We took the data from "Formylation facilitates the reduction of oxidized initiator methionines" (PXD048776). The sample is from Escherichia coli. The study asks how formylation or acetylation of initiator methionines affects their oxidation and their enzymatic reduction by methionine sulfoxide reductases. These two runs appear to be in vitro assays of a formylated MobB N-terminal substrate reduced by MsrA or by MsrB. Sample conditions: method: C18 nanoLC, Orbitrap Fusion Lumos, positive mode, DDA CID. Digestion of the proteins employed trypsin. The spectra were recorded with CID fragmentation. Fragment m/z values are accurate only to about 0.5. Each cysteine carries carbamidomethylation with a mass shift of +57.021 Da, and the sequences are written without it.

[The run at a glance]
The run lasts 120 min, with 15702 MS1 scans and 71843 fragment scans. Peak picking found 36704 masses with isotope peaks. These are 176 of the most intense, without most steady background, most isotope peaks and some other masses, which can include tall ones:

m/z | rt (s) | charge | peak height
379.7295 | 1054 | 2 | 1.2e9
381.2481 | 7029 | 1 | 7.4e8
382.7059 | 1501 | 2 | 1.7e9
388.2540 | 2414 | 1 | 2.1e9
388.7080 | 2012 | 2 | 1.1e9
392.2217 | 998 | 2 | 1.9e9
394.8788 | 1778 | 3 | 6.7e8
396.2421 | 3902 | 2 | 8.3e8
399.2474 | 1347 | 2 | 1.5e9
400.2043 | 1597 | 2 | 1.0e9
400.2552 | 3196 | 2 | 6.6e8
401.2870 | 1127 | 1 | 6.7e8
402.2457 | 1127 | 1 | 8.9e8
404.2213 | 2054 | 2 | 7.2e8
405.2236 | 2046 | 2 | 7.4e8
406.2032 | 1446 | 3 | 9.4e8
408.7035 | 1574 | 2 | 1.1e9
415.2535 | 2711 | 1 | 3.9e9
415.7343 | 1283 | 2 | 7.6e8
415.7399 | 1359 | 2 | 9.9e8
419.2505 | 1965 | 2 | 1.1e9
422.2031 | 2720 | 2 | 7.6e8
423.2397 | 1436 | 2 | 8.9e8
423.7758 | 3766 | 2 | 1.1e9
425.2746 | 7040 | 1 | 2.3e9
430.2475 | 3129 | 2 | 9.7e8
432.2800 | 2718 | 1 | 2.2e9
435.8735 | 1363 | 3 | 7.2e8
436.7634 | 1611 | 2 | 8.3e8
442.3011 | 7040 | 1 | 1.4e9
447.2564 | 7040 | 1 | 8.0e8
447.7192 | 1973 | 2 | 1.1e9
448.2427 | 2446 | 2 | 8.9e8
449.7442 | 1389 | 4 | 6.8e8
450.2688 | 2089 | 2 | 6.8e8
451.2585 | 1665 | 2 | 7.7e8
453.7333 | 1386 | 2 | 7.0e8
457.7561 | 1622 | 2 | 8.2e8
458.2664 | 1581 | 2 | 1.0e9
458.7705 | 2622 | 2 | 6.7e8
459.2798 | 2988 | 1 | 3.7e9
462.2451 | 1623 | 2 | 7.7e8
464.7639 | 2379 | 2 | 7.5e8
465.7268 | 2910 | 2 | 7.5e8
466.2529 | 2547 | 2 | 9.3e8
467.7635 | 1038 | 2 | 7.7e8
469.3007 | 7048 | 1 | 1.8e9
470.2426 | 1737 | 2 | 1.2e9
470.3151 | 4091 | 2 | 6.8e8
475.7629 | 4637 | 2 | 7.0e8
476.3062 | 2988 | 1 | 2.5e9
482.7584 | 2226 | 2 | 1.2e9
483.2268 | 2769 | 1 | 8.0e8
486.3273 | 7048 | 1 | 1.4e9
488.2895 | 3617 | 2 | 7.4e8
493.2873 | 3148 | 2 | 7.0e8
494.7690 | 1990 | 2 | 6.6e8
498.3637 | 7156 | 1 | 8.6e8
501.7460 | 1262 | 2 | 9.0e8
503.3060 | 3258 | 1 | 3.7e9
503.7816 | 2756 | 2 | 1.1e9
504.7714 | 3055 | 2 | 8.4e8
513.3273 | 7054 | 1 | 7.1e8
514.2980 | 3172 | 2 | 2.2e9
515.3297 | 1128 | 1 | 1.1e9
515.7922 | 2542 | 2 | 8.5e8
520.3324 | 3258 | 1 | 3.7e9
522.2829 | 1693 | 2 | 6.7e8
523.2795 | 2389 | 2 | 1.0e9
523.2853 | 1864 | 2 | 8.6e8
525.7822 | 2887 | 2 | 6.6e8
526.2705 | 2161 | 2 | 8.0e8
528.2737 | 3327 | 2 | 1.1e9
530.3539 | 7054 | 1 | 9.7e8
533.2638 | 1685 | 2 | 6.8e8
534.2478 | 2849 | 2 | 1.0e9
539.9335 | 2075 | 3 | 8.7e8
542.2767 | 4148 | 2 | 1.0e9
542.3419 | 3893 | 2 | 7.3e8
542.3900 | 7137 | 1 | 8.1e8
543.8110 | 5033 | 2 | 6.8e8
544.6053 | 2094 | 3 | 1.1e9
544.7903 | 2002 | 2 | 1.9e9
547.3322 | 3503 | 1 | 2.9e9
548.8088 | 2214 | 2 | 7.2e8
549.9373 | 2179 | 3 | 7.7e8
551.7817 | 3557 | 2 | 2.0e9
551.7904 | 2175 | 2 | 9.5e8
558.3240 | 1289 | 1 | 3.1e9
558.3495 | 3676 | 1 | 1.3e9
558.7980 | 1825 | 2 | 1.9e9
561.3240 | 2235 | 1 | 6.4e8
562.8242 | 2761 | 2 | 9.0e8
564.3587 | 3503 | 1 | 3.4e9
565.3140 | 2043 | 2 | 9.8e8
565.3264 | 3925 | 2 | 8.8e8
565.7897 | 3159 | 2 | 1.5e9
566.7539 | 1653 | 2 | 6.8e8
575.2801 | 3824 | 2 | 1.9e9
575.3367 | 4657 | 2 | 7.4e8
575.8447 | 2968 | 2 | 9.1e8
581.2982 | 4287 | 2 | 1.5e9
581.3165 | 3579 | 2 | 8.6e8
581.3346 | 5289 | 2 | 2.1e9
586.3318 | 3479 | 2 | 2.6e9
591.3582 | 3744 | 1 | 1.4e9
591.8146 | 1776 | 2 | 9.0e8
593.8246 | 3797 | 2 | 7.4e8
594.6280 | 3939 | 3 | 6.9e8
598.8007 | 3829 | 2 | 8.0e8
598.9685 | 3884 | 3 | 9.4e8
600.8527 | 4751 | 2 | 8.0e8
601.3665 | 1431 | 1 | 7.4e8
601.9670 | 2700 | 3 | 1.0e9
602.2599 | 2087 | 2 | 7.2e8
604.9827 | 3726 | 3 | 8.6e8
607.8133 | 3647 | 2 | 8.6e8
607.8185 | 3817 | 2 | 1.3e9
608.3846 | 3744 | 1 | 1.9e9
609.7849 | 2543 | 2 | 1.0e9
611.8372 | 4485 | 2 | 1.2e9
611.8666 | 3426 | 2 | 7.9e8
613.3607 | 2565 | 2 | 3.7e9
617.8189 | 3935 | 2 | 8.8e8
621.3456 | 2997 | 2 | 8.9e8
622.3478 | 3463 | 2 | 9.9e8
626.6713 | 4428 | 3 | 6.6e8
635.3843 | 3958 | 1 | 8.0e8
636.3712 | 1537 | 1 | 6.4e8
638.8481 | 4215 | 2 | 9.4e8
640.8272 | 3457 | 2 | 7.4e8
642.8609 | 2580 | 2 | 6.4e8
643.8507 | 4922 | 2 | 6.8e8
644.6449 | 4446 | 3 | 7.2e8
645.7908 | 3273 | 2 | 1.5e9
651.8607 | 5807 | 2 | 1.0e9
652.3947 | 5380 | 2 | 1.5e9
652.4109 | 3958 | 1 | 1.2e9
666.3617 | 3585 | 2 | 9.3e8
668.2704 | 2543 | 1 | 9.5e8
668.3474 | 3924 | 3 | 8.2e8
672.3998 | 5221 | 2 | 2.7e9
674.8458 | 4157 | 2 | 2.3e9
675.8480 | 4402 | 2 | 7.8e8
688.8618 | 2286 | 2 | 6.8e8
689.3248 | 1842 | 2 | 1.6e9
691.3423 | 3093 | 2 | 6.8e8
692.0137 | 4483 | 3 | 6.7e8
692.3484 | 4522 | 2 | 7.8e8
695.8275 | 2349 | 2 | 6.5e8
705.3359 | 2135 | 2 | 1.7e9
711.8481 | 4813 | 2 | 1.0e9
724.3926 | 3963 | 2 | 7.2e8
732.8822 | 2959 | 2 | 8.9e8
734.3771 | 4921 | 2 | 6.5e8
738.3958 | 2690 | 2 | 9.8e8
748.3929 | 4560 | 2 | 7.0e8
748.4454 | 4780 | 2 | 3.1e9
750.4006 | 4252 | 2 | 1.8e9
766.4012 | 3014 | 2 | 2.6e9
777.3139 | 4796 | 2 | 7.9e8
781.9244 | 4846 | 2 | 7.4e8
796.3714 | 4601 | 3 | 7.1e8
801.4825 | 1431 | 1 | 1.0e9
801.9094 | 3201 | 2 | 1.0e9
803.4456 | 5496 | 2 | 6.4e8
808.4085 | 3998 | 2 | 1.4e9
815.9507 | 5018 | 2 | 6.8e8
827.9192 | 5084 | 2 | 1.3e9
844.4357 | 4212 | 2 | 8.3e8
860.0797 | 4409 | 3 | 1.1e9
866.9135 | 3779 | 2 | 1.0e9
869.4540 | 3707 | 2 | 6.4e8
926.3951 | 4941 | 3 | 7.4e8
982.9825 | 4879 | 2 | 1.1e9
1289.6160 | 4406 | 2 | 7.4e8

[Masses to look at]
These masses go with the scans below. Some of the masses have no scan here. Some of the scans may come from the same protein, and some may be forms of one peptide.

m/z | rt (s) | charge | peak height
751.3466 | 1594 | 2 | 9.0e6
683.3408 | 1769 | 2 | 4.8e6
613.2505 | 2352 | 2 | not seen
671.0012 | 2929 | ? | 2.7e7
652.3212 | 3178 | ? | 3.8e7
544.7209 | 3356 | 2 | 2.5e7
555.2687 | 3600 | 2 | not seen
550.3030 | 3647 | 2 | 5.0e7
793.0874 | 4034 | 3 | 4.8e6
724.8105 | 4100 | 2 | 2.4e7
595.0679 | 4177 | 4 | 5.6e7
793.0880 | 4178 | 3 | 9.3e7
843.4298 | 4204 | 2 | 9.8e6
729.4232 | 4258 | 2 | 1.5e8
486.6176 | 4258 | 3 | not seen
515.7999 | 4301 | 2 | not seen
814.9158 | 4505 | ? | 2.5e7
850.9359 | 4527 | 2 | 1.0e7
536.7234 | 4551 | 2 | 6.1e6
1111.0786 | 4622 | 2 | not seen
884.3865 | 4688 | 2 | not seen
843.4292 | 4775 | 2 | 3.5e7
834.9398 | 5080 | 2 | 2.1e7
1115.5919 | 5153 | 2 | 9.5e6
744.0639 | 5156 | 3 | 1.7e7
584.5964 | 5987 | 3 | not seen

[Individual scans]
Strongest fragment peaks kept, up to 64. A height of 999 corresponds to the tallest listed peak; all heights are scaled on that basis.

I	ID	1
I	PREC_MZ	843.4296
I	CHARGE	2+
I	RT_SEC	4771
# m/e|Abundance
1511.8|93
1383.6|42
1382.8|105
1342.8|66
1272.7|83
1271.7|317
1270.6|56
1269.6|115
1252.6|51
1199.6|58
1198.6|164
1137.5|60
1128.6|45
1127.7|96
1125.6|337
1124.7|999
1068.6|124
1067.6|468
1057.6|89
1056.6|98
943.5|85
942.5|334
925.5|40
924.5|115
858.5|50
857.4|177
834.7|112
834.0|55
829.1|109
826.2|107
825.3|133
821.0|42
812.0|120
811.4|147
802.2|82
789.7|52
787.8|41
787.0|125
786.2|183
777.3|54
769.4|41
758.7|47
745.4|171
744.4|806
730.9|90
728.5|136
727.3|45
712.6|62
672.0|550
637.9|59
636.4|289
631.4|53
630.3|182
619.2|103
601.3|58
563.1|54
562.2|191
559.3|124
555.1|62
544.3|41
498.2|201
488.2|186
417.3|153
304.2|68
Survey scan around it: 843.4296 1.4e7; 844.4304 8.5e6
Putative peptide: N[+0.9840]DIAM[+15.9949]GPLINAAALER (98%)
Annotated peaks: 304.2 -> y2 | 417.3 -> y3 | 488.2 -> y4 | 544.3 -> b5-H2O | 559.3 -> y5 | 562.2 -> b5 | 601.3 -> b6-H2O | 619.2 -> b6 | 630.3 -> y6 | 631.4 -> y6 13C | 636.4 -> y12^2+ | 672.0 -> y13^2+ | 727.3 -> y7-NH3 | 728.5 -> y14^2+ | 744.4 -> y7 | 745.4 -> y7 13C | 786.2 -> y15^2+ | 811.4 -> b8-H2O | 834.7 -> precursor-H2O^2+ | 857.4 -> y8 | 858.5 -> y8 13C | 924.5 -> b9-H2O | 942.5 -> b9 | 943.5 -> b9 13C | 1056.6 -> b10 | 1067.6 -> y10 | 1068.6 -> y10 13C | 1124.7 -> y11 | 1125.6 -> y11 13C | 1198.6 -> b12 | 1199.6 -> b12 13C | 1252.6 -> b13-NH3 | 1269.6 -> b13 | 1270.6 -> b13 13C | 1271.7 -> y12 | 1272.7 -> y12 13C | 1342.8 -> y13 | 1382.8 -> b14 | 1383.6 -> b14 13C | 1511.8 -> b15

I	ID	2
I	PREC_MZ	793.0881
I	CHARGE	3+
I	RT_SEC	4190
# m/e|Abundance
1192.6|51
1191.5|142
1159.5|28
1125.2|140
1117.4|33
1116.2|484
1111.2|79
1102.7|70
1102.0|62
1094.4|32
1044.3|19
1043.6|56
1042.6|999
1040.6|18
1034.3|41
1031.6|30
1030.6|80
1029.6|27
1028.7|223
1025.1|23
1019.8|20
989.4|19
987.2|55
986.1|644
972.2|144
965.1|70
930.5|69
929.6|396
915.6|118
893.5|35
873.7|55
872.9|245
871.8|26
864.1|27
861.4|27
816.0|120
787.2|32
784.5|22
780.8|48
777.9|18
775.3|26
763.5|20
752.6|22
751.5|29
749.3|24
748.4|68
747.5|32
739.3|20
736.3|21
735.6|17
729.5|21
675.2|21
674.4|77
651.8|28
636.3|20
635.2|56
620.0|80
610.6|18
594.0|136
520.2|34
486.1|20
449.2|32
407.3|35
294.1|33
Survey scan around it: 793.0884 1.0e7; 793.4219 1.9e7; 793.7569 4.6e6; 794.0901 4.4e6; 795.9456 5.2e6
Putative peptide: RYEGEIIQSDRPGENILLFK (99%)
Annotated peaks: 294.1 -> y2 | 407.3 -> y3 | 449.2 -> b3 | 520.2 -> y4 | 594.0 -> y10^2+ | 635.2 -> b5 | 636.3 -> b5 13C | 674.4 -> b11^2+ | 729.5 -> y6-H2O | 747.5 -> y6 | 748.4 -> b6 | 749.3 -> b6 13C | 751.5 -> b13^2+ | 861.4 -> b7 | 872.9 -> b15^2+ | 915.6 -> y8-H2O | 929.6 -> b16^2+ | 965.1 -> y17^2+ | 986.1 -> b17^2+ | 1030.6 -> y9 | 1031.6 -> y9 13C | 1042.6 -> b18^2+ | 1111.2 -> y19^2+ | 1116.2 -> b19^2+ | 1191.5 -> b10 | 1192.6 -> b10 13C

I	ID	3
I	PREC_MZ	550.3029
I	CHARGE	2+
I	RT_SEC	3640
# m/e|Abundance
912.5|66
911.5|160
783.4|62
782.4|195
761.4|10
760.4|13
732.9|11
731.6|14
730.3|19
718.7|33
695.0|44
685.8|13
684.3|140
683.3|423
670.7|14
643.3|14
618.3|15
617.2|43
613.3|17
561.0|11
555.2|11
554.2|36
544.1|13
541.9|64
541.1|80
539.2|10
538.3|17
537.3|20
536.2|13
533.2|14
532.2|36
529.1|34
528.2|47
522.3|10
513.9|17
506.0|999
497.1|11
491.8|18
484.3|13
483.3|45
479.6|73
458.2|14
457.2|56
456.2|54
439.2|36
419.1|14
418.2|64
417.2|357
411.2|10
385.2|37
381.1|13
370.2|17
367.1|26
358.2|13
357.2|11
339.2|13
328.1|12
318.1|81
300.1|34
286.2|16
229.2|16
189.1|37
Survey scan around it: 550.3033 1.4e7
Putative peptide: IQQLAEVEVA (99%)
Annotated peaks: 189.1 -> y2 | 300.1 -> y3-H2O | 318.1 -> y3 | 417.2 -> y4 | 418.2 -> y4 13C | 483.3 -> b4 | 484.3 -> b4 13C | 528.2 -> y5-H2O | 537.3 -> b5-NH3 | 554.2 -> b5 | 555.2 -> b5 13C | 617.2 -> y6 | 618.3 -> y6 13C | 683.3 -> b6 | 684.3 -> b6 13C | 782.4 -> b7 | 783.4 -> b7 13C | 911.5 -> b8 | 912.5 -> b8 13C

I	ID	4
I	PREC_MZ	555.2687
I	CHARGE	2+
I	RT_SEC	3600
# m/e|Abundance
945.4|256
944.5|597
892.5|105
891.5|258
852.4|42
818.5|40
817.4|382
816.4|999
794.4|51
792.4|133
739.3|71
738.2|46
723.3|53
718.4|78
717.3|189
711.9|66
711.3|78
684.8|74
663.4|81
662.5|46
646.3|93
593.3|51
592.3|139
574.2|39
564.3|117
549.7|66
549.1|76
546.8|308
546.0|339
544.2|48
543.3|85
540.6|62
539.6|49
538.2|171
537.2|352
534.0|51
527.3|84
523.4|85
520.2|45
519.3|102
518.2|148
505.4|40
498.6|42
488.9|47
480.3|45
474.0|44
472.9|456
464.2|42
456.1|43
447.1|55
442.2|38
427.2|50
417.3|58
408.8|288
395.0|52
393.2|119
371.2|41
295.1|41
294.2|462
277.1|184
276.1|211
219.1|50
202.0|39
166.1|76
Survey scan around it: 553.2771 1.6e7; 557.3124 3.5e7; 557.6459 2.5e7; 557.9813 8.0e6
Putative peptide: LGEAM[+15.9949]QAVQF (99%)
Annotated peaks: 166.1 -> y1 | 276.1 -> y2-H2O | 294.2 -> y2 | 371.2 -> b4 | 393.2 -> y3 | 464.2 -> y4 | 518.2 -> b5 | 546.0 -> precursor-H2O^2+ | 592.3 -> y5 | 593.3 -> y5 13C | 646.3 -> b6 | 717.3 -> b7 | 718.4 -> b7 13C | 739.3 -> y6 | 792.4 -> y7-H2O | 816.4 -> b8 | 817.4 -> b8 13C | 944.5 -> b9 | 945.4 -> b9 13C

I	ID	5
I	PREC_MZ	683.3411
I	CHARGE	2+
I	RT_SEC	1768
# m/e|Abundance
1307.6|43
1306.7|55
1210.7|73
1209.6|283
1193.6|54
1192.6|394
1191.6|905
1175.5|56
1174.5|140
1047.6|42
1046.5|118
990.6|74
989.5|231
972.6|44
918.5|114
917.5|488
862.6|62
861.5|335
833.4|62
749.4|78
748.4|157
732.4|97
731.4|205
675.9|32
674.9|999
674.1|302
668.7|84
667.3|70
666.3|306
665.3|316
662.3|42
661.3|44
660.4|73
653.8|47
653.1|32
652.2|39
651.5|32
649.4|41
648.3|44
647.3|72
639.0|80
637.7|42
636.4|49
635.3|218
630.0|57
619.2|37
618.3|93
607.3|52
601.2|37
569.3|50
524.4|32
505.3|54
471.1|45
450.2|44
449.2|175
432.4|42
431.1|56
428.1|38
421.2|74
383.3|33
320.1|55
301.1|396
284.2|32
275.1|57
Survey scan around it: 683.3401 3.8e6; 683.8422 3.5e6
Against scan 2, the neutral mass is about 1011.57 Da lighter. Shared peaks include scan 2's b3, b5, b6, b7 and b10.
Putative peptide: RYEGEIIQSDR (99%)
Annotated peaks: 320.1 -> b2 | 421.2 -> a3 | 449.2 -> b3 | 450.2 -> b3 13C | 505.3 -> y4 | 601.2 -> y5-NH3 | 607.3 -> a5 | 618.3 -> y5 or b5-NH3 | 635.3 -> b5 | 636.4 -> b5 13C | 674.1 -> precursor-H2O^2+ | 731.4 -> y6 | 732.4 -> y6 13C | 748.4 -> b6 | 749.4 -> b6 13C | 833.4 -> a7 | 861.5 -> b7 | 862.6 -> b7 13C | 917.5 -> y8 | 918.5 -> y8 13C | 972.6 -> b8-NH3 | 989.5 -> b8 | 990.6 -> b8 13C | 1046.5 -> y9 | 1047.6 -> y9 13C | 1174.5 -> b10-NH3 | 1175.5 -> b10-NH3 13C | 1191.6 -> b10 | 1192.6 -> b10 13C | 1209.6 -> y10 | 1210.7 -> y10 13C

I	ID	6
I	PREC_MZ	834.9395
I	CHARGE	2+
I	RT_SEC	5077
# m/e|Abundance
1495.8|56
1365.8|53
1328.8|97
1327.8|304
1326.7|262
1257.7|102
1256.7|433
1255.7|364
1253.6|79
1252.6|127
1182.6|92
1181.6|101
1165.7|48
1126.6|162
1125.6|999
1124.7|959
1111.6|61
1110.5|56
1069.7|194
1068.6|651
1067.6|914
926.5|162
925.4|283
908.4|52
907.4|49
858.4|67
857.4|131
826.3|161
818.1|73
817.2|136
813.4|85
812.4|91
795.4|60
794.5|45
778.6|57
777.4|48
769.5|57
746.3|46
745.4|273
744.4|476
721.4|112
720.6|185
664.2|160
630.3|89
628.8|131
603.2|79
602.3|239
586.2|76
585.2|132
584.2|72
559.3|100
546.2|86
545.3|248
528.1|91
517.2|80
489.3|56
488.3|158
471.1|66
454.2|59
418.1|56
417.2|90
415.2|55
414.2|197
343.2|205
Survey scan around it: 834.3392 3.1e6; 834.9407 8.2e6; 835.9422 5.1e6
Compared with scan 1, this peptide measures about 16.98 Da lighter. The peaks in common include scan 1's y3, y4, y5, y6, y7, y8, y10 and y11. Moved by the same mass: that scan's b5 to 545.3, b6 to 602.3, b9 to 925.4, b12 to 1181.6, b13 to 1252.6.
Putative peptide: NDIAMGPLINAAALER (99%)
Annotated peaks: 343.2 -> b3 | 414.2 -> b4 | 415.2 -> b4 13C | 417.2 -> y3 | 488.3 -> y4 | 489.3 -> y4 13C | 517.2 -> a5 | 528.1 -> b5-NH3 | 545.3 -> b5 | 546.2 -> b5 13C | 559.3 -> y5 | 584.2 -> b6-H2O | 585.2 -> b6-NH3 | 602.3 -> b6 | 603.2 -> b6 13C | 630.3 -> y6 | 720.6 -> y14^2+ | 744.4 -> y7 | 745.4 -> y7 13C | 794.5 -> b8-H2O | 795.4 -> b8-NH3 | 812.4 -> b8 | 826.3 -> precursor-H2O^2+ | 857.4 -> y8 | 858.4 -> y8 13C | 907.4 -> b9-H2O | 908.4 -> b9-NH3 | 925.4 -> b9 | 926.5 -> b9 13C | 1067.6 -> y10 | 1068.6 -> y10 13C | 1110.5 -> b11 | 1124.7 -> y11 | 1181.6 -> b12 | 1182.6 -> b12 13C | 1252.6 -> b13 | 1253.6 -> b13 13C | 1255.7 -> y12 | 1326.7 -> y13 | 1365.8 -> b14

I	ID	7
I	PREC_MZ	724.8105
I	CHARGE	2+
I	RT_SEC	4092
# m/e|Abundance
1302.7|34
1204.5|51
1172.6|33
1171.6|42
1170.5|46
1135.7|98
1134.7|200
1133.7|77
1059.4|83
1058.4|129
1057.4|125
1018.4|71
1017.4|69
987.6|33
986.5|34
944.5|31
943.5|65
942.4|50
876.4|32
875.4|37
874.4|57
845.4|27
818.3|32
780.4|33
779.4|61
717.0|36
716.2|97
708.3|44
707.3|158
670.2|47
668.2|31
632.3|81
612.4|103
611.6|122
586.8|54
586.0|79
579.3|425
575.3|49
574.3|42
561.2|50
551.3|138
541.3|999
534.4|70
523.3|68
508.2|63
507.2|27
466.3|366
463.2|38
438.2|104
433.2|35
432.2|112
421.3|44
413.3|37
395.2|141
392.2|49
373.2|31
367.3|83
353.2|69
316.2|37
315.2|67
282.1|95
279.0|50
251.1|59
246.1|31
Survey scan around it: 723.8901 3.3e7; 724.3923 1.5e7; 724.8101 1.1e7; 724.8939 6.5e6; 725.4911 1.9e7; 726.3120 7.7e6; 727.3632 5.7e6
Putative peptide: DYIDYM[+15.9949]AEWAR (90%)
Annotated peaks: 246.1 -> y2 | 251.1 -> a2 | 279.0 -> b2 | 392.2 -> b3 | 432.2 -> y3 | 433.2 -> y3 13C | 507.2 -> b4 | 561.2 -> y4 | 632.3 -> y5 | 670.2 -> b5 | 779.4 -> y6 | 780.4 -> y6 13C | 942.4 -> y7 | 1017.4 -> b8 | 1057.4 -> y8 | 1170.5 -> y9 | 1171.6 -> y9 13C

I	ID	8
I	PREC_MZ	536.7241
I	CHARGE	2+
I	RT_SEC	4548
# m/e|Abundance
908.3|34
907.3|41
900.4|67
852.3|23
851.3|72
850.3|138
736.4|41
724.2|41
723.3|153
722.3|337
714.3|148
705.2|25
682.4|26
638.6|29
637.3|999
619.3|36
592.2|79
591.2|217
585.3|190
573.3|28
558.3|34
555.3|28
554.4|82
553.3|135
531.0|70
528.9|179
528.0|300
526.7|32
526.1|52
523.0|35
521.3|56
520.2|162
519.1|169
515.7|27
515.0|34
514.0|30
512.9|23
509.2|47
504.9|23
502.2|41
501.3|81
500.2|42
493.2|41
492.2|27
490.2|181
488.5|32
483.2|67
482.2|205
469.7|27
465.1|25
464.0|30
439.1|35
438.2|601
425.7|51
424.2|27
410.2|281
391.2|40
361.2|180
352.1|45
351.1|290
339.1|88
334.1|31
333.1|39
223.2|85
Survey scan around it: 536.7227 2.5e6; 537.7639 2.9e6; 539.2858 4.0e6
Putative peptide: ENFEAMQGF (99%)
Annotated peaks: 223.2 -> y2 | 333.1 -> y3-H2O | 351.1 -> y3 | 352.1 -> y3 13C | 391.2 -> b3 | 482.2 -> y4 | 483.2 -> y4 13C | 520.2 -> b4 | 521.3 -> b4 13C | 528.0 -> precursor-H2O^2+ | 553.3 -> y5 | 573.3 -> b5-H2O | 591.2 -> b5 | 592.2 -> b5 13C | 682.4 -> y6 | 705.2 -> b6-NH3 | 722.3 -> b6 | 723.3 -> b6 13C | 850.3 -> b7 | 851.3 -> b7 13C | 907.3 -> b8

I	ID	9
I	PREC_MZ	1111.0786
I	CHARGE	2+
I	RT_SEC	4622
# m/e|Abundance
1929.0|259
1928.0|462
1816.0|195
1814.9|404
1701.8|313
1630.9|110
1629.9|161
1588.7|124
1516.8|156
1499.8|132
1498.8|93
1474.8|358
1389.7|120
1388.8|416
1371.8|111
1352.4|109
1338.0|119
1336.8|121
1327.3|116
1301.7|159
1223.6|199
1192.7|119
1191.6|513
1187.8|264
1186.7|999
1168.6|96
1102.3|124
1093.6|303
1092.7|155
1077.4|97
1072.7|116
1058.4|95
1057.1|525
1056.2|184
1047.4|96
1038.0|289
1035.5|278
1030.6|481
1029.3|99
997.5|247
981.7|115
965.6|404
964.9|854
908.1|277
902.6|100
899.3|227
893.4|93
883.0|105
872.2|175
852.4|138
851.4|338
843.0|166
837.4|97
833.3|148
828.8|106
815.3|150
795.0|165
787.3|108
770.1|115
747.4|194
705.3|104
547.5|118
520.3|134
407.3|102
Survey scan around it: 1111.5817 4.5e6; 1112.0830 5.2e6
Compared with scan 2, the neutral mass is about 156.10 Da lighter. Shared peaks include that scan's y3, y4, y6 and y9. Shifted by that mass, divided by the ion's charge: that scan's b7 to 705.3 (b6 here), b10 to 1035.5 (b9 here), b15^2+ to 795.0 (b14^2+ here), b16^2+ to 851.4 (b15^2+ here), b17^2+ to 908.1 (b16^2+ here).
Putative peptide: YEGEIIQSDRPGENILLFK (99%)
Annotated peaks: 407.3 -> y3 | 520.3 -> y4 | 705.3 -> b6 | 747.4 -> y6 | 795.0 -> b14^2+ | 833.3 -> b7 | 851.4 -> b15^2+ | 872.2 -> y15^2+ | 902.6 -> b8-H2O | 908.1 -> b16^2+ | 964.9 -> y17^2+ or b17^2+ | 1030.6 -> y9 | 1035.5 -> b9 | 1038.0 -> b18^2+ | 1102.3 -> precursor-H2O^2+ | 1186.7 -> y10 | 1187.8 -> y10 13C | 1191.6 -> b10 | 1192.7 -> b10 13C | 1301.7 -> y11 | 1371.8 -> y12-NH3 | 1388.8 -> y12 | 1389.7 -> y12 13C | 1474.8 -> b13 | 1498.8 -> y13-H2O | 1499.8 -> y13-NH3 | 1516.8 -> y13 | 1588.7 -> b14 | 1629.9 -> y14 | 1630.9 -> y14 13C | 1701.8 -> b15 | 1814.9 -> b16 | 1816.0 -> b16 13C | 1928.0 -> b17

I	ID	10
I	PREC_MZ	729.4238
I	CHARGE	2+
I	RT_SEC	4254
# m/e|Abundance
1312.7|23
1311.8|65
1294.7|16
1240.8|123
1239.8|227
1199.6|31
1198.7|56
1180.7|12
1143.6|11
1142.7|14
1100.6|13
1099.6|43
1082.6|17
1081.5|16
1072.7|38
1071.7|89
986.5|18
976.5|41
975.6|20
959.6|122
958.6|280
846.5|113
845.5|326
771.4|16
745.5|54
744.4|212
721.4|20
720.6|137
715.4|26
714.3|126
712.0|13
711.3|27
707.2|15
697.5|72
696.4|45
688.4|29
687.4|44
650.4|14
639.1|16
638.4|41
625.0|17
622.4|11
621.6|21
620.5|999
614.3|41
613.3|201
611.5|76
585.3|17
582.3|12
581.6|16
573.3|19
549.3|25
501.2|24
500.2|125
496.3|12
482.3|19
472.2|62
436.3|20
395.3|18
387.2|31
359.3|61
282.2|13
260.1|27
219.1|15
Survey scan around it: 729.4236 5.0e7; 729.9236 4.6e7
Putative peptide: M[+15.9949]APALLTGNTIVIK (99%)
Annotated peaks: 260.1 -> y2 | 387.2 -> b4 | 500.2 -> b5 | 501.2 -> b5 13C | 611.5 -> y12-H2O^2+ | 613.3 -> b6 | 614.3 -> b6 13C | 620.5 -> y12^2+ | 687.4 -> y6 | 696.4 -> b7-H2O | 714.3 -> b7 | 715.4 -> b7 13C | 720.6 -> precursor-H2O^2+ | 744.4 -> y7 | 745.5 -> y7 13C | 771.4 -> b8 | 845.5 -> y8 | 846.5 -> y8 13C | 958.6 -> y9 | 959.6 -> y9 13C | 986.5 -> b10 | 1071.7 -> y10 | 1072.7 -> y10 13C | 1099.6 -> b11 | 1100.6 -> b11 13C | 1180.7 -> b12-H2O | 1198.7 -> b12 | 1199.6 -> b12 13C | 1239.8 -> y12 | 1240.8 -> y12 13C | 1311.8 -> b13 | 1312.7 -> b13 13C

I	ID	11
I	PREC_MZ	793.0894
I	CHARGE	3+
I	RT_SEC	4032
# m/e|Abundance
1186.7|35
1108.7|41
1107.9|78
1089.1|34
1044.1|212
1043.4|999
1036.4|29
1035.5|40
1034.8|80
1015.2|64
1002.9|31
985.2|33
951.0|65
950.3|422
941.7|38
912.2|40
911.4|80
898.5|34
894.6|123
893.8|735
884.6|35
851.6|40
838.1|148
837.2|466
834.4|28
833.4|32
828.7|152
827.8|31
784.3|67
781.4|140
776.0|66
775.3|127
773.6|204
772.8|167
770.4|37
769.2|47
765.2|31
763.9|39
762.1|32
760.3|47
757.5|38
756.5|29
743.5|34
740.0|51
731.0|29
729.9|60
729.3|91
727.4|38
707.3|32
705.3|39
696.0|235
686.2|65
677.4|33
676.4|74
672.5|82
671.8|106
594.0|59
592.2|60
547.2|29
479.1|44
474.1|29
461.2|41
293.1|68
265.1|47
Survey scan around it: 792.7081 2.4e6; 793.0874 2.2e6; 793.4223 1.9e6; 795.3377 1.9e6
Relative to scan 9, this peptide measures about 156.10 Da heavier. Shared peaks include scan 9's b6, b7, b9 and b15^2+. Shifted by that mass, divided by the ion's charge: that scan's y4 to 676.4 (y5 here), y9 to 1186.7 (y10 here), y15^2+ to 950.3 (y16^2+ here).
Putative peptide: YEGEIIQSDRPGENILLFKR (99%)
Annotated peaks: 265.1 -> a2 | 293.1 -> b2 | 479.1 -> b4 | 592.2 -> b5 | 594.0 -> y10^2+ | 671.8 -> y11^2+ | 676.4 -> y5 | 677.4 -> y5 13C | 696.0 -> y18^3+ | 705.3 -> b6 | 772.8 -> y13^2+ | 833.4 -> b7 | 837.2 -> y14^2+ | 851.6 -> b15^2+ | 893.8 -> y15^2+ | 950.3 -> y16^2+ | 1035.5 -> b9 | 1036.4 -> b9 13C | 1043.4 -> y18^2+ | 1186.7 -> y10

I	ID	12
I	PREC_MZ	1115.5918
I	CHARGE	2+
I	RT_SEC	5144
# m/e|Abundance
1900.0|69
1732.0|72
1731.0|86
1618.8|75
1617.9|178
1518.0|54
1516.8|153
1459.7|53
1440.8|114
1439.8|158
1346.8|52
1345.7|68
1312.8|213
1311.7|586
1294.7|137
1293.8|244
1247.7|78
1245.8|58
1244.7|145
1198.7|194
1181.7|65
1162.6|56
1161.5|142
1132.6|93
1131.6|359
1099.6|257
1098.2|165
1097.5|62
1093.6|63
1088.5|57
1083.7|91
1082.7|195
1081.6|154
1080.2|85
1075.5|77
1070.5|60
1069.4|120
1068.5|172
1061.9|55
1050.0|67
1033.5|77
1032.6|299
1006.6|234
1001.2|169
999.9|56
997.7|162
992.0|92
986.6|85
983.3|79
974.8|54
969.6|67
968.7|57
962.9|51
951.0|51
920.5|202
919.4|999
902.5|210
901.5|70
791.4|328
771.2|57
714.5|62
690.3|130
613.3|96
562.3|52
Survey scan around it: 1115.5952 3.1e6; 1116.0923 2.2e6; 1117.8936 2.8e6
Against scan 10, this peptide measures about 772.34 Da heavier. Shared peaks include that scan's b6, b7, b10, b11, b12 and b13. Moved by the same mass: scan 10's y2 to 1032.6 (y9 here), y6 to 1459.7 (y13 here), y7 to 1516.8 (y14 here), y8 to 1617.9 (y15 here), y9 to 1731.0 (y16 here).
Putative peptide: M[+15.9949]APALLTGNTIVIKPSEFTPN (99%)
Annotated peaks: 613.3 -> b6 | 714.5 -> b7 | 791.4 -> y7 | 901.5 -> y8-H2O | 902.5 -> y8-NH3 | 919.4 -> y8 | 920.5 -> y8 13C | 969.6 -> b10-NH3 | 986.6 -> b10 | 997.7 -> y19-H2O^2+ | 1001.2 -> b19^2+ | 1006.6 -> y19^2+ | 1032.6 -> y9 | 1033.5 -> y9 13C | 1081.6 -> b11-H2O | 1099.6 -> b11 | 1131.6 -> y10 | 1132.6 -> y10 13C | 1181.7 -> b12-NH3 | 1198.7 -> b12 | 1244.7 -> y11 | 1245.8 -> y11 13C | 1293.8 -> b13-H2O | 1311.7 -> b13 | 1312.8 -> b13 13C | 1345.7 -> y12 | 1346.8 -> y12 13C | 1439.8 -> b14 | 1440.8 -> b14 13C | 1459.7 -> y13 | 1516.8 -> y14 | 1518.0 -> y14 13C | 1617.9 -> y15 | 1618.8 -> y15 13C | 1731.0 -> y16 | 1732.0 -> y16 13C | 1900.0 -> b18

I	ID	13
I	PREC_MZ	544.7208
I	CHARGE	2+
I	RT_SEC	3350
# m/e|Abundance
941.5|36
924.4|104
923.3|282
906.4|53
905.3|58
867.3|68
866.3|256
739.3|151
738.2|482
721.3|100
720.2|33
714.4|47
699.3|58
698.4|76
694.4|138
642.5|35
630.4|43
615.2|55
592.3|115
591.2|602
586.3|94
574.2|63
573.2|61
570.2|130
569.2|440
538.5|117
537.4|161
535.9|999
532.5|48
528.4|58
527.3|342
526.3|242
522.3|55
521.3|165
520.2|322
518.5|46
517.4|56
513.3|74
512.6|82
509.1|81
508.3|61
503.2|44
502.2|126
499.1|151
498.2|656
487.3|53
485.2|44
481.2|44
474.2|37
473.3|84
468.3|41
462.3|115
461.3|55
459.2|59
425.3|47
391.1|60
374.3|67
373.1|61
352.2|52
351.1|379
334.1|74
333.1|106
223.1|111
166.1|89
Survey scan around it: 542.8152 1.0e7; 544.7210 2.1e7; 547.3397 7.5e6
Compared with scan 8, the neutral mass is about 15.99 Da heavier. The peaks in common include that scan's b3, b4, b5, y2 and y3. Moved by the same mass: that scan's b6 to 738.2, b7 to 866.3, b8 to 923.3, y4 to 498.2, y5 to 569.2.
Putative peptide: ENFEAM[+15.9949]QGF (99%)
Annotated peaks: 166.1 -> y1 | 223.1 -> y2 | 333.1 -> y3-H2O | 351.1 -> y3 | 352.2 -> y3 13C | 373.1 -> b3-H2O | 391.1 -> b3 | 481.2 -> y4-NH3 | 498.2 -> y4 | 499.1 -> y4 13C | 502.2 -> b4-H2O | 520.2 -> b4 | 535.9 -> precursor-H2O^2+ | 569.2 -> y5 | 570.2 -> y5 13C | 573.2 -> b5-H2O | 574.2 -> b5-NH3 | 591.2 -> b5 | 592.3 -> b5 13C | 698.4 -> y6 | 720.2 -> b6-H2O | 721.3 -> b6-NH3 | 738.2 -> b6 | 739.3 -> b6 13C | 866.3 -> b7 | 867.3 -> b7 13C | 905.3 -> b8-H2O | 923.3 -> b8 | 924.4 -> b8 13C | 941.5 -> y8-H2O

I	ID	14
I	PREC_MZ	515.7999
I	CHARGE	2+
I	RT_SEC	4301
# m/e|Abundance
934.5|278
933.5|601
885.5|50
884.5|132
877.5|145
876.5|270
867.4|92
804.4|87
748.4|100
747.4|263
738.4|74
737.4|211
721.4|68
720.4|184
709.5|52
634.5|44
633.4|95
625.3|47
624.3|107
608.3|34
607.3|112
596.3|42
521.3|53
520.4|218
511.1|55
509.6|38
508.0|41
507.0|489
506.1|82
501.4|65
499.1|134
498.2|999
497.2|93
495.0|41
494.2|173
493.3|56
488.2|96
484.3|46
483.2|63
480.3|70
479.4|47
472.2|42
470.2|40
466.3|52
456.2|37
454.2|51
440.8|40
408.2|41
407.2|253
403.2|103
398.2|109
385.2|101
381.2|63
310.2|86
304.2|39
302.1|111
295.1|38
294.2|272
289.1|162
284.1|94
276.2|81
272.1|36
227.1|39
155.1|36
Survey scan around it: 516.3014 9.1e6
Relative to scan 9, the neutral mass is about 1190.56 Da lighter. Recurring here: that scan's y3, y4 and y6. Moved by the same mass: that scan's b13 to 284.1 (b3 here), b14 to 398.2 (b4 here), b15 to 511.1 (b5 here), b16 to 624.3 (b6 here), b17 to 737.4 (b7 here).
Putative peptide: PGENILLFK (99%)
Annotated peaks: 155.1 -> b2 | 276.2 -> y2-H2O | 284.1 -> b3 | 294.2 -> y2 | 381.2 -> b4-NH3 | 398.2 -> b4 | 407.2 -> y3 | 408.2 -> y3 13C | 483.2 -> a5 | 493.3 -> b5-H2O | 494.2 -> b5-NH3 | 495.0 -> b5-NH3 13C | 507.0 -> precursor-H2O^2+ | 511.1 -> b5 | 520.4 -> y4 | 521.3 -> y4 13C | 596.3 -> a6 | 607.3 -> b6-NH3 | 608.3 -> b6-NH3 13C | 624.3 -> b6 | 625.3 -> b6 13C | 633.4 -> y5 | 634.5 -> y5 13C | 709.5 -> a7 | 720.4 -> b7-NH3 | 721.4 -> b7-NH3 13C | 737.4 -> b7 | 738.4 -> b7 13C | 747.4 -> y6 | 748.4 -> y6 13C | 867.4 -> b8-NH3 | 876.5 -> y7 | 877.5 -> y7 13C | 884.5 -> b8 | 885.5 -> b8 13C | 933.5 -> y8 | 934.5 -> y8 13C

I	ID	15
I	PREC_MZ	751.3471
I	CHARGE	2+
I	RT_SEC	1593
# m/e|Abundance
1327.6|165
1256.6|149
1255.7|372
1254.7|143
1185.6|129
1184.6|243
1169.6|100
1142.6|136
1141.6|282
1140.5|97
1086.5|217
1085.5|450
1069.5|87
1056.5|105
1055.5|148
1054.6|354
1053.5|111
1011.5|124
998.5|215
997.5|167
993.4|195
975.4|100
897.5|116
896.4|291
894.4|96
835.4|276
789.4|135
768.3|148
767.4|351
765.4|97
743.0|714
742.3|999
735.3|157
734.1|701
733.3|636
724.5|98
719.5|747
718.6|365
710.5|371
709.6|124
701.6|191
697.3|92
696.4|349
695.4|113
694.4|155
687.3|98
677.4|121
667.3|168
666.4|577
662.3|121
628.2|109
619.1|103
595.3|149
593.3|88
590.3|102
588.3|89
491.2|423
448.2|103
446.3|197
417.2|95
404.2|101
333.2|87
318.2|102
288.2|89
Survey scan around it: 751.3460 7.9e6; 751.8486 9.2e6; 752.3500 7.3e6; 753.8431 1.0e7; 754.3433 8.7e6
Putative peptide: VAM[+15.9949]VSM[+31.9898]TGSVSAGEK (90%)
Annotated peaks: 318.2 -> b3 | 333.2 -> y3 | 404.2 -> y4 | 417.2 -> b4 | 491.2 -> y5 | 590.3 -> y6 | 666.4 -> y13^2+ | 667.3 -> b6 | 677.4 -> y7 | 742.3 -> precursor-H2O^2+ | 835.4 -> y9 | 894.4 -> b9-H2O | 993.4 -> b10-H2O | 998.5 -> y10 | 1011.5 -> b10 | 1085.5 -> y11 | 1086.5 -> y11 13C | 1169.6 -> b12 | 1184.6 -> y12 | 1185.6 -> y12 13C | 1327.6 -> a14

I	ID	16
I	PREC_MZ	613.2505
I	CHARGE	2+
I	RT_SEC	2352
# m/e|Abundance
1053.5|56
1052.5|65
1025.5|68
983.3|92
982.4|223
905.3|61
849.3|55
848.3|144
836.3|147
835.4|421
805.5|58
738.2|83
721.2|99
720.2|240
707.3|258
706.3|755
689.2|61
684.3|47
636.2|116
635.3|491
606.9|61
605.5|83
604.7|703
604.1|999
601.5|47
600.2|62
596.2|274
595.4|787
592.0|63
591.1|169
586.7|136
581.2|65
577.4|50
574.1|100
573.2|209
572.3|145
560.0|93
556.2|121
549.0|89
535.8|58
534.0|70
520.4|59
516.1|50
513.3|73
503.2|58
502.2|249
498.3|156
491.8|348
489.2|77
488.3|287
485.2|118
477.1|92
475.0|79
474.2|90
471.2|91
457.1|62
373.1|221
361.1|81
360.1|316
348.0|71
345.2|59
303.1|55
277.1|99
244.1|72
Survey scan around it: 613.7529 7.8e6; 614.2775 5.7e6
Relative to scan 13, the neutral mass is about 137.06 Da heavier. Recurring here: that scan's b5 and b6. Moved by the same mass: that scan's y1 to 303.1 (y2 here), y2 to 360.1 (y3 here), y3 to 488.3 (y4 here), y4 to 635.3 (y5 here), y5 to 706.3 (y6 here).
Putative peptide: ENFEAM[+15.9949]QGFH (99%)
Annotated peaks: 244.1 -> b2 | 303.1 -> y2 | 360.1 -> y3 | 361.1 -> y3 13C | 373.1 -> b3-H2O | 471.2 -> y4-NH3 | 488.3 -> y4 | 489.2 -> y4 13C | 491.8 -> y8^2+ | 502.2 -> b4-H2O | 549.0 -> y9^2+ | 573.2 -> b5-H2O | 574.1 -> b5-H2O 13C | 591.1 -> b5 | 592.0 -> b5 13C | 604.1 -> precursor-H2O^2+ | 635.3 -> y5 | 636.2 -> y5 13C | 689.2 -> y6-NH3 | 706.3 -> y6 | 707.3 -> y6 13C | 720.2 -> b6-H2O | 738.2 -> b6 | 835.4 -> y7 | 836.3 -> y7 13C | 848.3 -> b7-H2O | 905.3 -> b8-H2O | 982.4 -> y8 | 983.3 -> y8 13C | 1052.5 -> b9-H2O

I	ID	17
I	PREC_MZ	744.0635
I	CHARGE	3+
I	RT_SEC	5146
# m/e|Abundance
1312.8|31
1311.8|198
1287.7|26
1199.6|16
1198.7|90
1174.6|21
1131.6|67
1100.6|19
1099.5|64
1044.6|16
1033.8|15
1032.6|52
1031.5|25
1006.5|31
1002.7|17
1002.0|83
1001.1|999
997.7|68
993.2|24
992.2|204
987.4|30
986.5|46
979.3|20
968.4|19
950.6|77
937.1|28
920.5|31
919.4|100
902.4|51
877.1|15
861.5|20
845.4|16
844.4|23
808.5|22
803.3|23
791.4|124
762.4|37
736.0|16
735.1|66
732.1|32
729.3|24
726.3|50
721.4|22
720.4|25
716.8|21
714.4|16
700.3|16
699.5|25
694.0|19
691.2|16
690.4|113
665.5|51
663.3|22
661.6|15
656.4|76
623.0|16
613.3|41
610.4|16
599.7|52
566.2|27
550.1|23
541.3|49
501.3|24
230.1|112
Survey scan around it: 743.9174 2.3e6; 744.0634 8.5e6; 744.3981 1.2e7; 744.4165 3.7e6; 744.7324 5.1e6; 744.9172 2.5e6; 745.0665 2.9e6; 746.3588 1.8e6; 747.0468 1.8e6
Same neutral mass as scan 12, in a different charge state and at about the same time. Recurring here: that scan's b12, b13, b19^2+, y7, y8, y9, y10 and y19^2+.
Putative peptide: M[+15.9949]APALLTGNTIVIKPSEFTPN (99%)
Annotated peaks: 230.1 -> y2 | 541.3 -> b11-H2O^2+ | 566.2 -> y10^2+ | 613.3 -> b6 | 656.4 -> b13^2+ | 714.4 -> b7 | 720.4 -> b14^2+ | 791.4 -> y7 | 902.4 -> y8-NH3 | 919.4 -> y8 | 920.5 -> y8 13C | 950.6 -> b18^2+ | 986.5 -> b10 | 987.4 -> b10 13C | 992.2 -> b19-H2O^2+ | 1001.1 -> b19^2+ | 1006.5 -> y19^2+ | 1032.6 -> y9 | 1033.8 -> y9 13C | 1099.5 -> b11 | 1100.6 -> b11 13C | 1131.6 -> y10 | 1198.7 -> b12 | 1199.6 -> b12 13C | 1311.8 -> b13 | 1312.8 -> b13 13C

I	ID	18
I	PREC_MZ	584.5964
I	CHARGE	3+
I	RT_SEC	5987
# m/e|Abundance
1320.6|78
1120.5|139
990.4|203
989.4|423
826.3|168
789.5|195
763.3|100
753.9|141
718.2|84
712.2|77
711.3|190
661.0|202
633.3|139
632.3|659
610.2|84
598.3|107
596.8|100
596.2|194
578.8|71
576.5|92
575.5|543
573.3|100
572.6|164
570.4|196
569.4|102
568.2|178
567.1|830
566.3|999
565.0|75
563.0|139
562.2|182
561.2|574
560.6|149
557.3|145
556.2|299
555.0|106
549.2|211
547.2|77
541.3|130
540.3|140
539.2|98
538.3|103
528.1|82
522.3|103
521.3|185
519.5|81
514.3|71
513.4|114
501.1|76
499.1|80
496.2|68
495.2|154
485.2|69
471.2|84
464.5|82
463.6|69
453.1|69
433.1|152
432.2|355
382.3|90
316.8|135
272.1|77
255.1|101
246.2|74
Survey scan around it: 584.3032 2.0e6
Against scan 7, the neutral mass is about 303.16 Da heavier. The peaks in common include scan 7's y2, y3, y4 and y5. Moved by the same mass: scan 7's b8 to 1320.6 (b11 here).
Putative peptide: FTADYIDYMAEWAR (99%)
Annotated peaks: 246.2 -> y2 | 316.8 -> y5^2+ | 382.3 -> y6^2+ | 432.2 -> y3 | 463.6 -> y7^2+ | 495.2 -> b8^2+ | 521.3 -> y8^2+ | 560.6 -> b9^2+ | 561.2 -> y4 | 562.2 -> y4 13C | 578.8 -> precursor-H2O^3+ | 596.2 -> b10^2+ | 598.3 -> b5 | 632.3 -> y5 | 633.3 -> y5 13C | 661.0 -> b11^2+ | 711.3 -> b6 | 712.2 -> b6 13C | 753.9 -> b12^2+ | 763.3 -> y6 | 789.5 -> b13^2+ | 826.3 -> b7 | 989.4 -> b8 | 990.4 -> b8 13C | 1120.5 -> b9 | 1320.6 -> b11

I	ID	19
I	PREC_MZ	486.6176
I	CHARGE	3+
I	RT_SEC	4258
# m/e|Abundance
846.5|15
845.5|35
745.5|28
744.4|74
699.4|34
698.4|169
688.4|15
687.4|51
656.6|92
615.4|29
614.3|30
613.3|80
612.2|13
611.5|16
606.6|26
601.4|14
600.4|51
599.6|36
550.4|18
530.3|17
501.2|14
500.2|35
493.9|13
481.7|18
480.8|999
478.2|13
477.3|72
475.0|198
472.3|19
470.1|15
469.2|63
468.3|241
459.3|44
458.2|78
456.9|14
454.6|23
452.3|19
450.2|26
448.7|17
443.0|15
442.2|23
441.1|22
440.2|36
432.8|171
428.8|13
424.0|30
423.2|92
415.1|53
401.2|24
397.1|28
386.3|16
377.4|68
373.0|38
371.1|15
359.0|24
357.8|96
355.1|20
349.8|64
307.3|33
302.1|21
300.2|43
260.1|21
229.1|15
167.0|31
Same neutral mass as scan 10, at another charge and at about the same time. The peaks in common include scan 10's b5, b6, y2, y6, y7 and y8.
Putative peptide: M[+15.9949]APALLTGNTIVIK (99%)
Annotated peaks: 260.1 -> y2 | 357.8 -> b7^2+ | 423.2 -> y8^2+ | 480.8 -> precursor-H2O^3+ | 500.2 -> b5 | 501.2 -> b5 13C | 613.3 -> b6 | 614.3 -> b6 13C | 656.6 -> b13^2+ | 687.4 -> y6 | 688.4 -> y6 13C | 744.4 -> y7 | 745.5 -> y7 13C | 845.5 -> y8 | 846.5 -> y8 13C

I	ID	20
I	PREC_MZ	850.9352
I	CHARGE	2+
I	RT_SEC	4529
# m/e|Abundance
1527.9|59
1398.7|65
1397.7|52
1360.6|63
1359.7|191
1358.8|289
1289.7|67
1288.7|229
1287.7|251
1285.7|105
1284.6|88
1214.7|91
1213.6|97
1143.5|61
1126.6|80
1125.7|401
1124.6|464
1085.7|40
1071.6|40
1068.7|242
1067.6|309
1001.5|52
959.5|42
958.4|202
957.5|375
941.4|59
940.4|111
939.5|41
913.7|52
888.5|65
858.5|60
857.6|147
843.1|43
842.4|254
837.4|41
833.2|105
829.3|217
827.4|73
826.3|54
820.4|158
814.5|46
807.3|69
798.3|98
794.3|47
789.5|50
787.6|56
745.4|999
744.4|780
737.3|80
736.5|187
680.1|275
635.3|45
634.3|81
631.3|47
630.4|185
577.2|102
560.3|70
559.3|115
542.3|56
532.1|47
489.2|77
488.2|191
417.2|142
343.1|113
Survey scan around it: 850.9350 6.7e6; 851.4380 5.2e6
Relative to scan 6, the neutral mass is about 31.99 Da heavier. Recurring here: scan 6's y3, y4, y5, y6, y7, y8, y10 and y11. Shifted by that mass: that scan's b5 to 577.2, b6 to 634.3, b9 to 957.5, b12 to 1213.6, b13 to 1284.6.
Putative peptide: NDIAM[+31.9898]GPLINAAALER (90%)
Annotated peaks: 343.1 -> b3 | 417.2 -> y3 | 488.2 -> y4 | 489.2 -> y4 13C | 542.3 -> y5-NH3 | 559.3 -> y5 | 577.2 -> b5 | 630.4 -> y6 | 631.3 -> y6 13C | 634.3 -> b6 | 680.1 -> y13^2+ | 736.5 -> y14^2+ | 744.4 -> y7 | 826.3 -> b8-H2O | 827.4 -> b8-NH3 | 857.6 -> y8 | 858.5 -> y8 13C | 939.5 -> b9-H2O | 940.4 -> b9-NH3 | 941.4 -> b9-NH3 13C | 957.5 -> b9 | 958.4 -> b9 13C | 1067.6 -> y10 | 1068.7 -> y10 13C | 1071.6 -> b10 | 1124.6 -> y11 | 1125.7 -> y11 13C | 1213.6 -> b12 | 1214.7 -> b12 13C | 1284.6 -> b13 | 1287.7 -> y12 | 1288.7 -> y12 13C | 1358.8 -> y13 | 1359.7 -> y13 13C | 1397.7 -> b14

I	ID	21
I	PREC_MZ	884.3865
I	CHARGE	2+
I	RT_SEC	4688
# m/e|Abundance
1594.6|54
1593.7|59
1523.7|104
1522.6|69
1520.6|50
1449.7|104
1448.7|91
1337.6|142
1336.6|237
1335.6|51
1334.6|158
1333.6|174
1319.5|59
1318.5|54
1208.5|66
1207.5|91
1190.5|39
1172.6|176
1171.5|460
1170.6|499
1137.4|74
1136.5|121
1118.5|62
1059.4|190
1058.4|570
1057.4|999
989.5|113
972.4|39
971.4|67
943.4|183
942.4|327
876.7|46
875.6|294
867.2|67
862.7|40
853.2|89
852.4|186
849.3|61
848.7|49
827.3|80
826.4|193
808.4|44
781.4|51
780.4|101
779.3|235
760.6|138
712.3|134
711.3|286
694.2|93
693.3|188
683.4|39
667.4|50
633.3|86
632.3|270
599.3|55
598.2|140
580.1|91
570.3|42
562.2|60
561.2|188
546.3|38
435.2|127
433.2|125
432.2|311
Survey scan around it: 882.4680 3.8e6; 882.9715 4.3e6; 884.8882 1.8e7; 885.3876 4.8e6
Relative to scan 18, this peptide measures about 15.99 Da heavier. Shared peaks include scan 18's b5, b6, b7, b8, y3, y4 and y5. Shifted by that mass: scan 18's b9 to 1136.5, b11 to 1336.6, y6 to 779.3.
Putative peptide: FTADYIDYM[+15.9949]AEWAR (99%)
Annotated peaks: 432.2 -> y3 | 433.2 -> y3 13C | 435.2 -> b4 | 561.2 -> y4 | 562.2 -> y4 13C | 570.3 -> a5 | 580.1 -> b5-H2O | 598.2 -> b5 | 599.3 -> b5 13C | 632.3 -> y5 | 633.3 -> y5 13C | 667.4 -> y10^2+ | 683.4 -> a6 | 693.3 -> b6-H2O | 694.2 -> b6-H2O 13C | 711.3 -> b6 | 712.3 -> b6 13C | 760.6 -> y12^2+ | 779.3 -> y6 | 780.4 -> y6 13C | 808.4 -> b7-H2O | 826.4 -> b7 | 827.3 -> b7 13C | 875.6 -> precursor-H2O^2+ | 942.4 -> y7 | 943.4 -> y7 13C | 971.4 -> b8-H2O | 989.5 -> b8 | 1057.4 -> y8 | 1058.4 -> y8 13C | 1118.5 -> b9-H2O | 1136.5 -> b9 | 1137.4 -> b9 13C | 1170.6 -> y9 | 1171.5 -> y9 13C | 1190.5 -> b10-NH3 | 1207.5 -> b10 | 1208.5 -> b10 13C | 1318.5 -> b11-H2O | 1319.5 -> b11-NH3 | 1333.6 -> y10 | 1334.6 -> y10 13C | 1336.6 -> b11 | 1337.6 -> b11 13C | 1448.7 -> y11 | 1522.6 -> b12 | 1593.7 -> b13 | 1594.6 -> b13 13C

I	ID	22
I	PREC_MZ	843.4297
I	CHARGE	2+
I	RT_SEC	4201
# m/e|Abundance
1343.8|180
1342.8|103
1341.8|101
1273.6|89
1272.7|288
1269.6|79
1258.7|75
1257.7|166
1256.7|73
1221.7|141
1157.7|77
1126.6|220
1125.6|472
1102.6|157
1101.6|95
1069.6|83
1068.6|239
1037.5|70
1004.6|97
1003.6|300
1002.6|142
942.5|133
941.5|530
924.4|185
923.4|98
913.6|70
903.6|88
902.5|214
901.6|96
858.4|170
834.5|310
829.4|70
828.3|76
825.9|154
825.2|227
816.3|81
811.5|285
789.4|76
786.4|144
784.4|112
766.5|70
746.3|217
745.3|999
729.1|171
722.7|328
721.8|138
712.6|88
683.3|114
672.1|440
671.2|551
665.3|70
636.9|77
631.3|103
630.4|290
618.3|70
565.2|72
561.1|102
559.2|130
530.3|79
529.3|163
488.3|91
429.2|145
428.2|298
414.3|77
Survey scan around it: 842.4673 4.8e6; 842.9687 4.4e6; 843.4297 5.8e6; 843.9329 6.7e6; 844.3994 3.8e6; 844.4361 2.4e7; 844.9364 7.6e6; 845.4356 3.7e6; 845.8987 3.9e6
The same precursor as scan 1, but 10 min earlier. A modification may sit on another residue here, which would move the fragments between the two sites. Recurring here: that scan's b13, y4, y5, y6 and y15^2+.
Putative peptide: NDIAM[+15.9949]GPLIN[+0.9840]AAALER (95%)
Annotated peaks: 414.3 -> b4 | 488.3 -> y4 | 559.2 -> y5 | 561.1 -> b5 | 618.3 -> b6 | 630.4 -> y6 | 631.3 -> y6 13C | 636.9 -> y12^2+ | 729.1 -> y14^2+ | 745.3 -> y7 | 746.3 -> y7 13C | 786.4 -> y15^2+ | 828.3 -> b8 | 834.5 -> precursor-H2O^2+ | 858.4 -> y8 | 913.6 -> a9 | 923.4 -> b9-H2O | 924.4 -> b9-NH3 | 941.5 -> b9 | 942.5 -> b9 13C | 1068.6 -> y10 | 1069.6 -> y10 13C | 1125.6 -> y11 | 1126.6 -> y11 13C | 1269.6 -> b13 | 1272.7 -> y12 | 1273.6 -> y12 13C | 1343.8 -> y13

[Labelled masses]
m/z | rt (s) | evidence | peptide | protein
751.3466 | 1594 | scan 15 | VAM[+15.9949]VSM[+31.9898]TGSVSAGEK | aldA
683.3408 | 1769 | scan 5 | RYEGEIIQSDR | aldA
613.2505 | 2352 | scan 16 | ENFEAM[+15.9949]QGFH | aldA
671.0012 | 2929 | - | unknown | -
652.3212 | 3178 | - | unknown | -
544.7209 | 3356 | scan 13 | ENFEAM[+15.9949]QGF | aldA
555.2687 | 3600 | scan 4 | LGEAM[+15.9949]QAVQF | aldA
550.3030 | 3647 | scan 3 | IQQLAEVEVA | aldA
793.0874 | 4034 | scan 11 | YEGEIIQSDRPGENILLFKR | aldA
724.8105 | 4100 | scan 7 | DYIDYM[+15.9949]AEWAR | aldA
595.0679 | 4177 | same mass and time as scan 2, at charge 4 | RYEGEIIQSDRPGENILLFK | aldA
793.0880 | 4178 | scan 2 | RYEGEIIQSDRPGENILLFK | aldA
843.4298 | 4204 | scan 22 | NDIAM[+15.9949]GPLIN[+0.9840]AAALER | aldA
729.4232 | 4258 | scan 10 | M[+15.9949]APALLTGNTIVIK | aldA
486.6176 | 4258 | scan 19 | M[+15.9949]APALLTGNTIVIK | aldA
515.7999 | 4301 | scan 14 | PGENILLFK | aldA
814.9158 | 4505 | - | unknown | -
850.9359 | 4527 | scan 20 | NDIAM[+31.9898]GPLINAAALER | aldA
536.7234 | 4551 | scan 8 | ENFEAMQGF | aldA
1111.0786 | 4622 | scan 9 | YEGEIIQSDRPGENILLFK | aldA
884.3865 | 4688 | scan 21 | FTADYIDYM[+15.9949]AEWAR | aldA
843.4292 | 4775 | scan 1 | N[+0.9840]DIAM[+15.9949]GPLINAAALER | aldA
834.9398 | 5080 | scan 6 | NDIAMGPLINAAALER | aldA
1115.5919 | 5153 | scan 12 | M[+15.9949]APALLTGNTIVIKPSEFTPN | aldA
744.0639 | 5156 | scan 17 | M[+15.9949]APALLTGNTIVIKPSEFTPN | aldA
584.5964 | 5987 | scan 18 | FTADYIDYMAEWAR | aldA

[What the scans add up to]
- Scans 1, 2, 3, 4, 5, 6, 7, 8, 9, 10, 11, 12, 13, 14, 15, 16, 17, 18, 19, 20, 21 and 22: 15 peptides of Lactaldehyde dehydrogenase (aldA, P25553). These scans cover residues 97-141, 163-183, 222-236, 305-314, 321-336 and 440-449 of its 479 residues.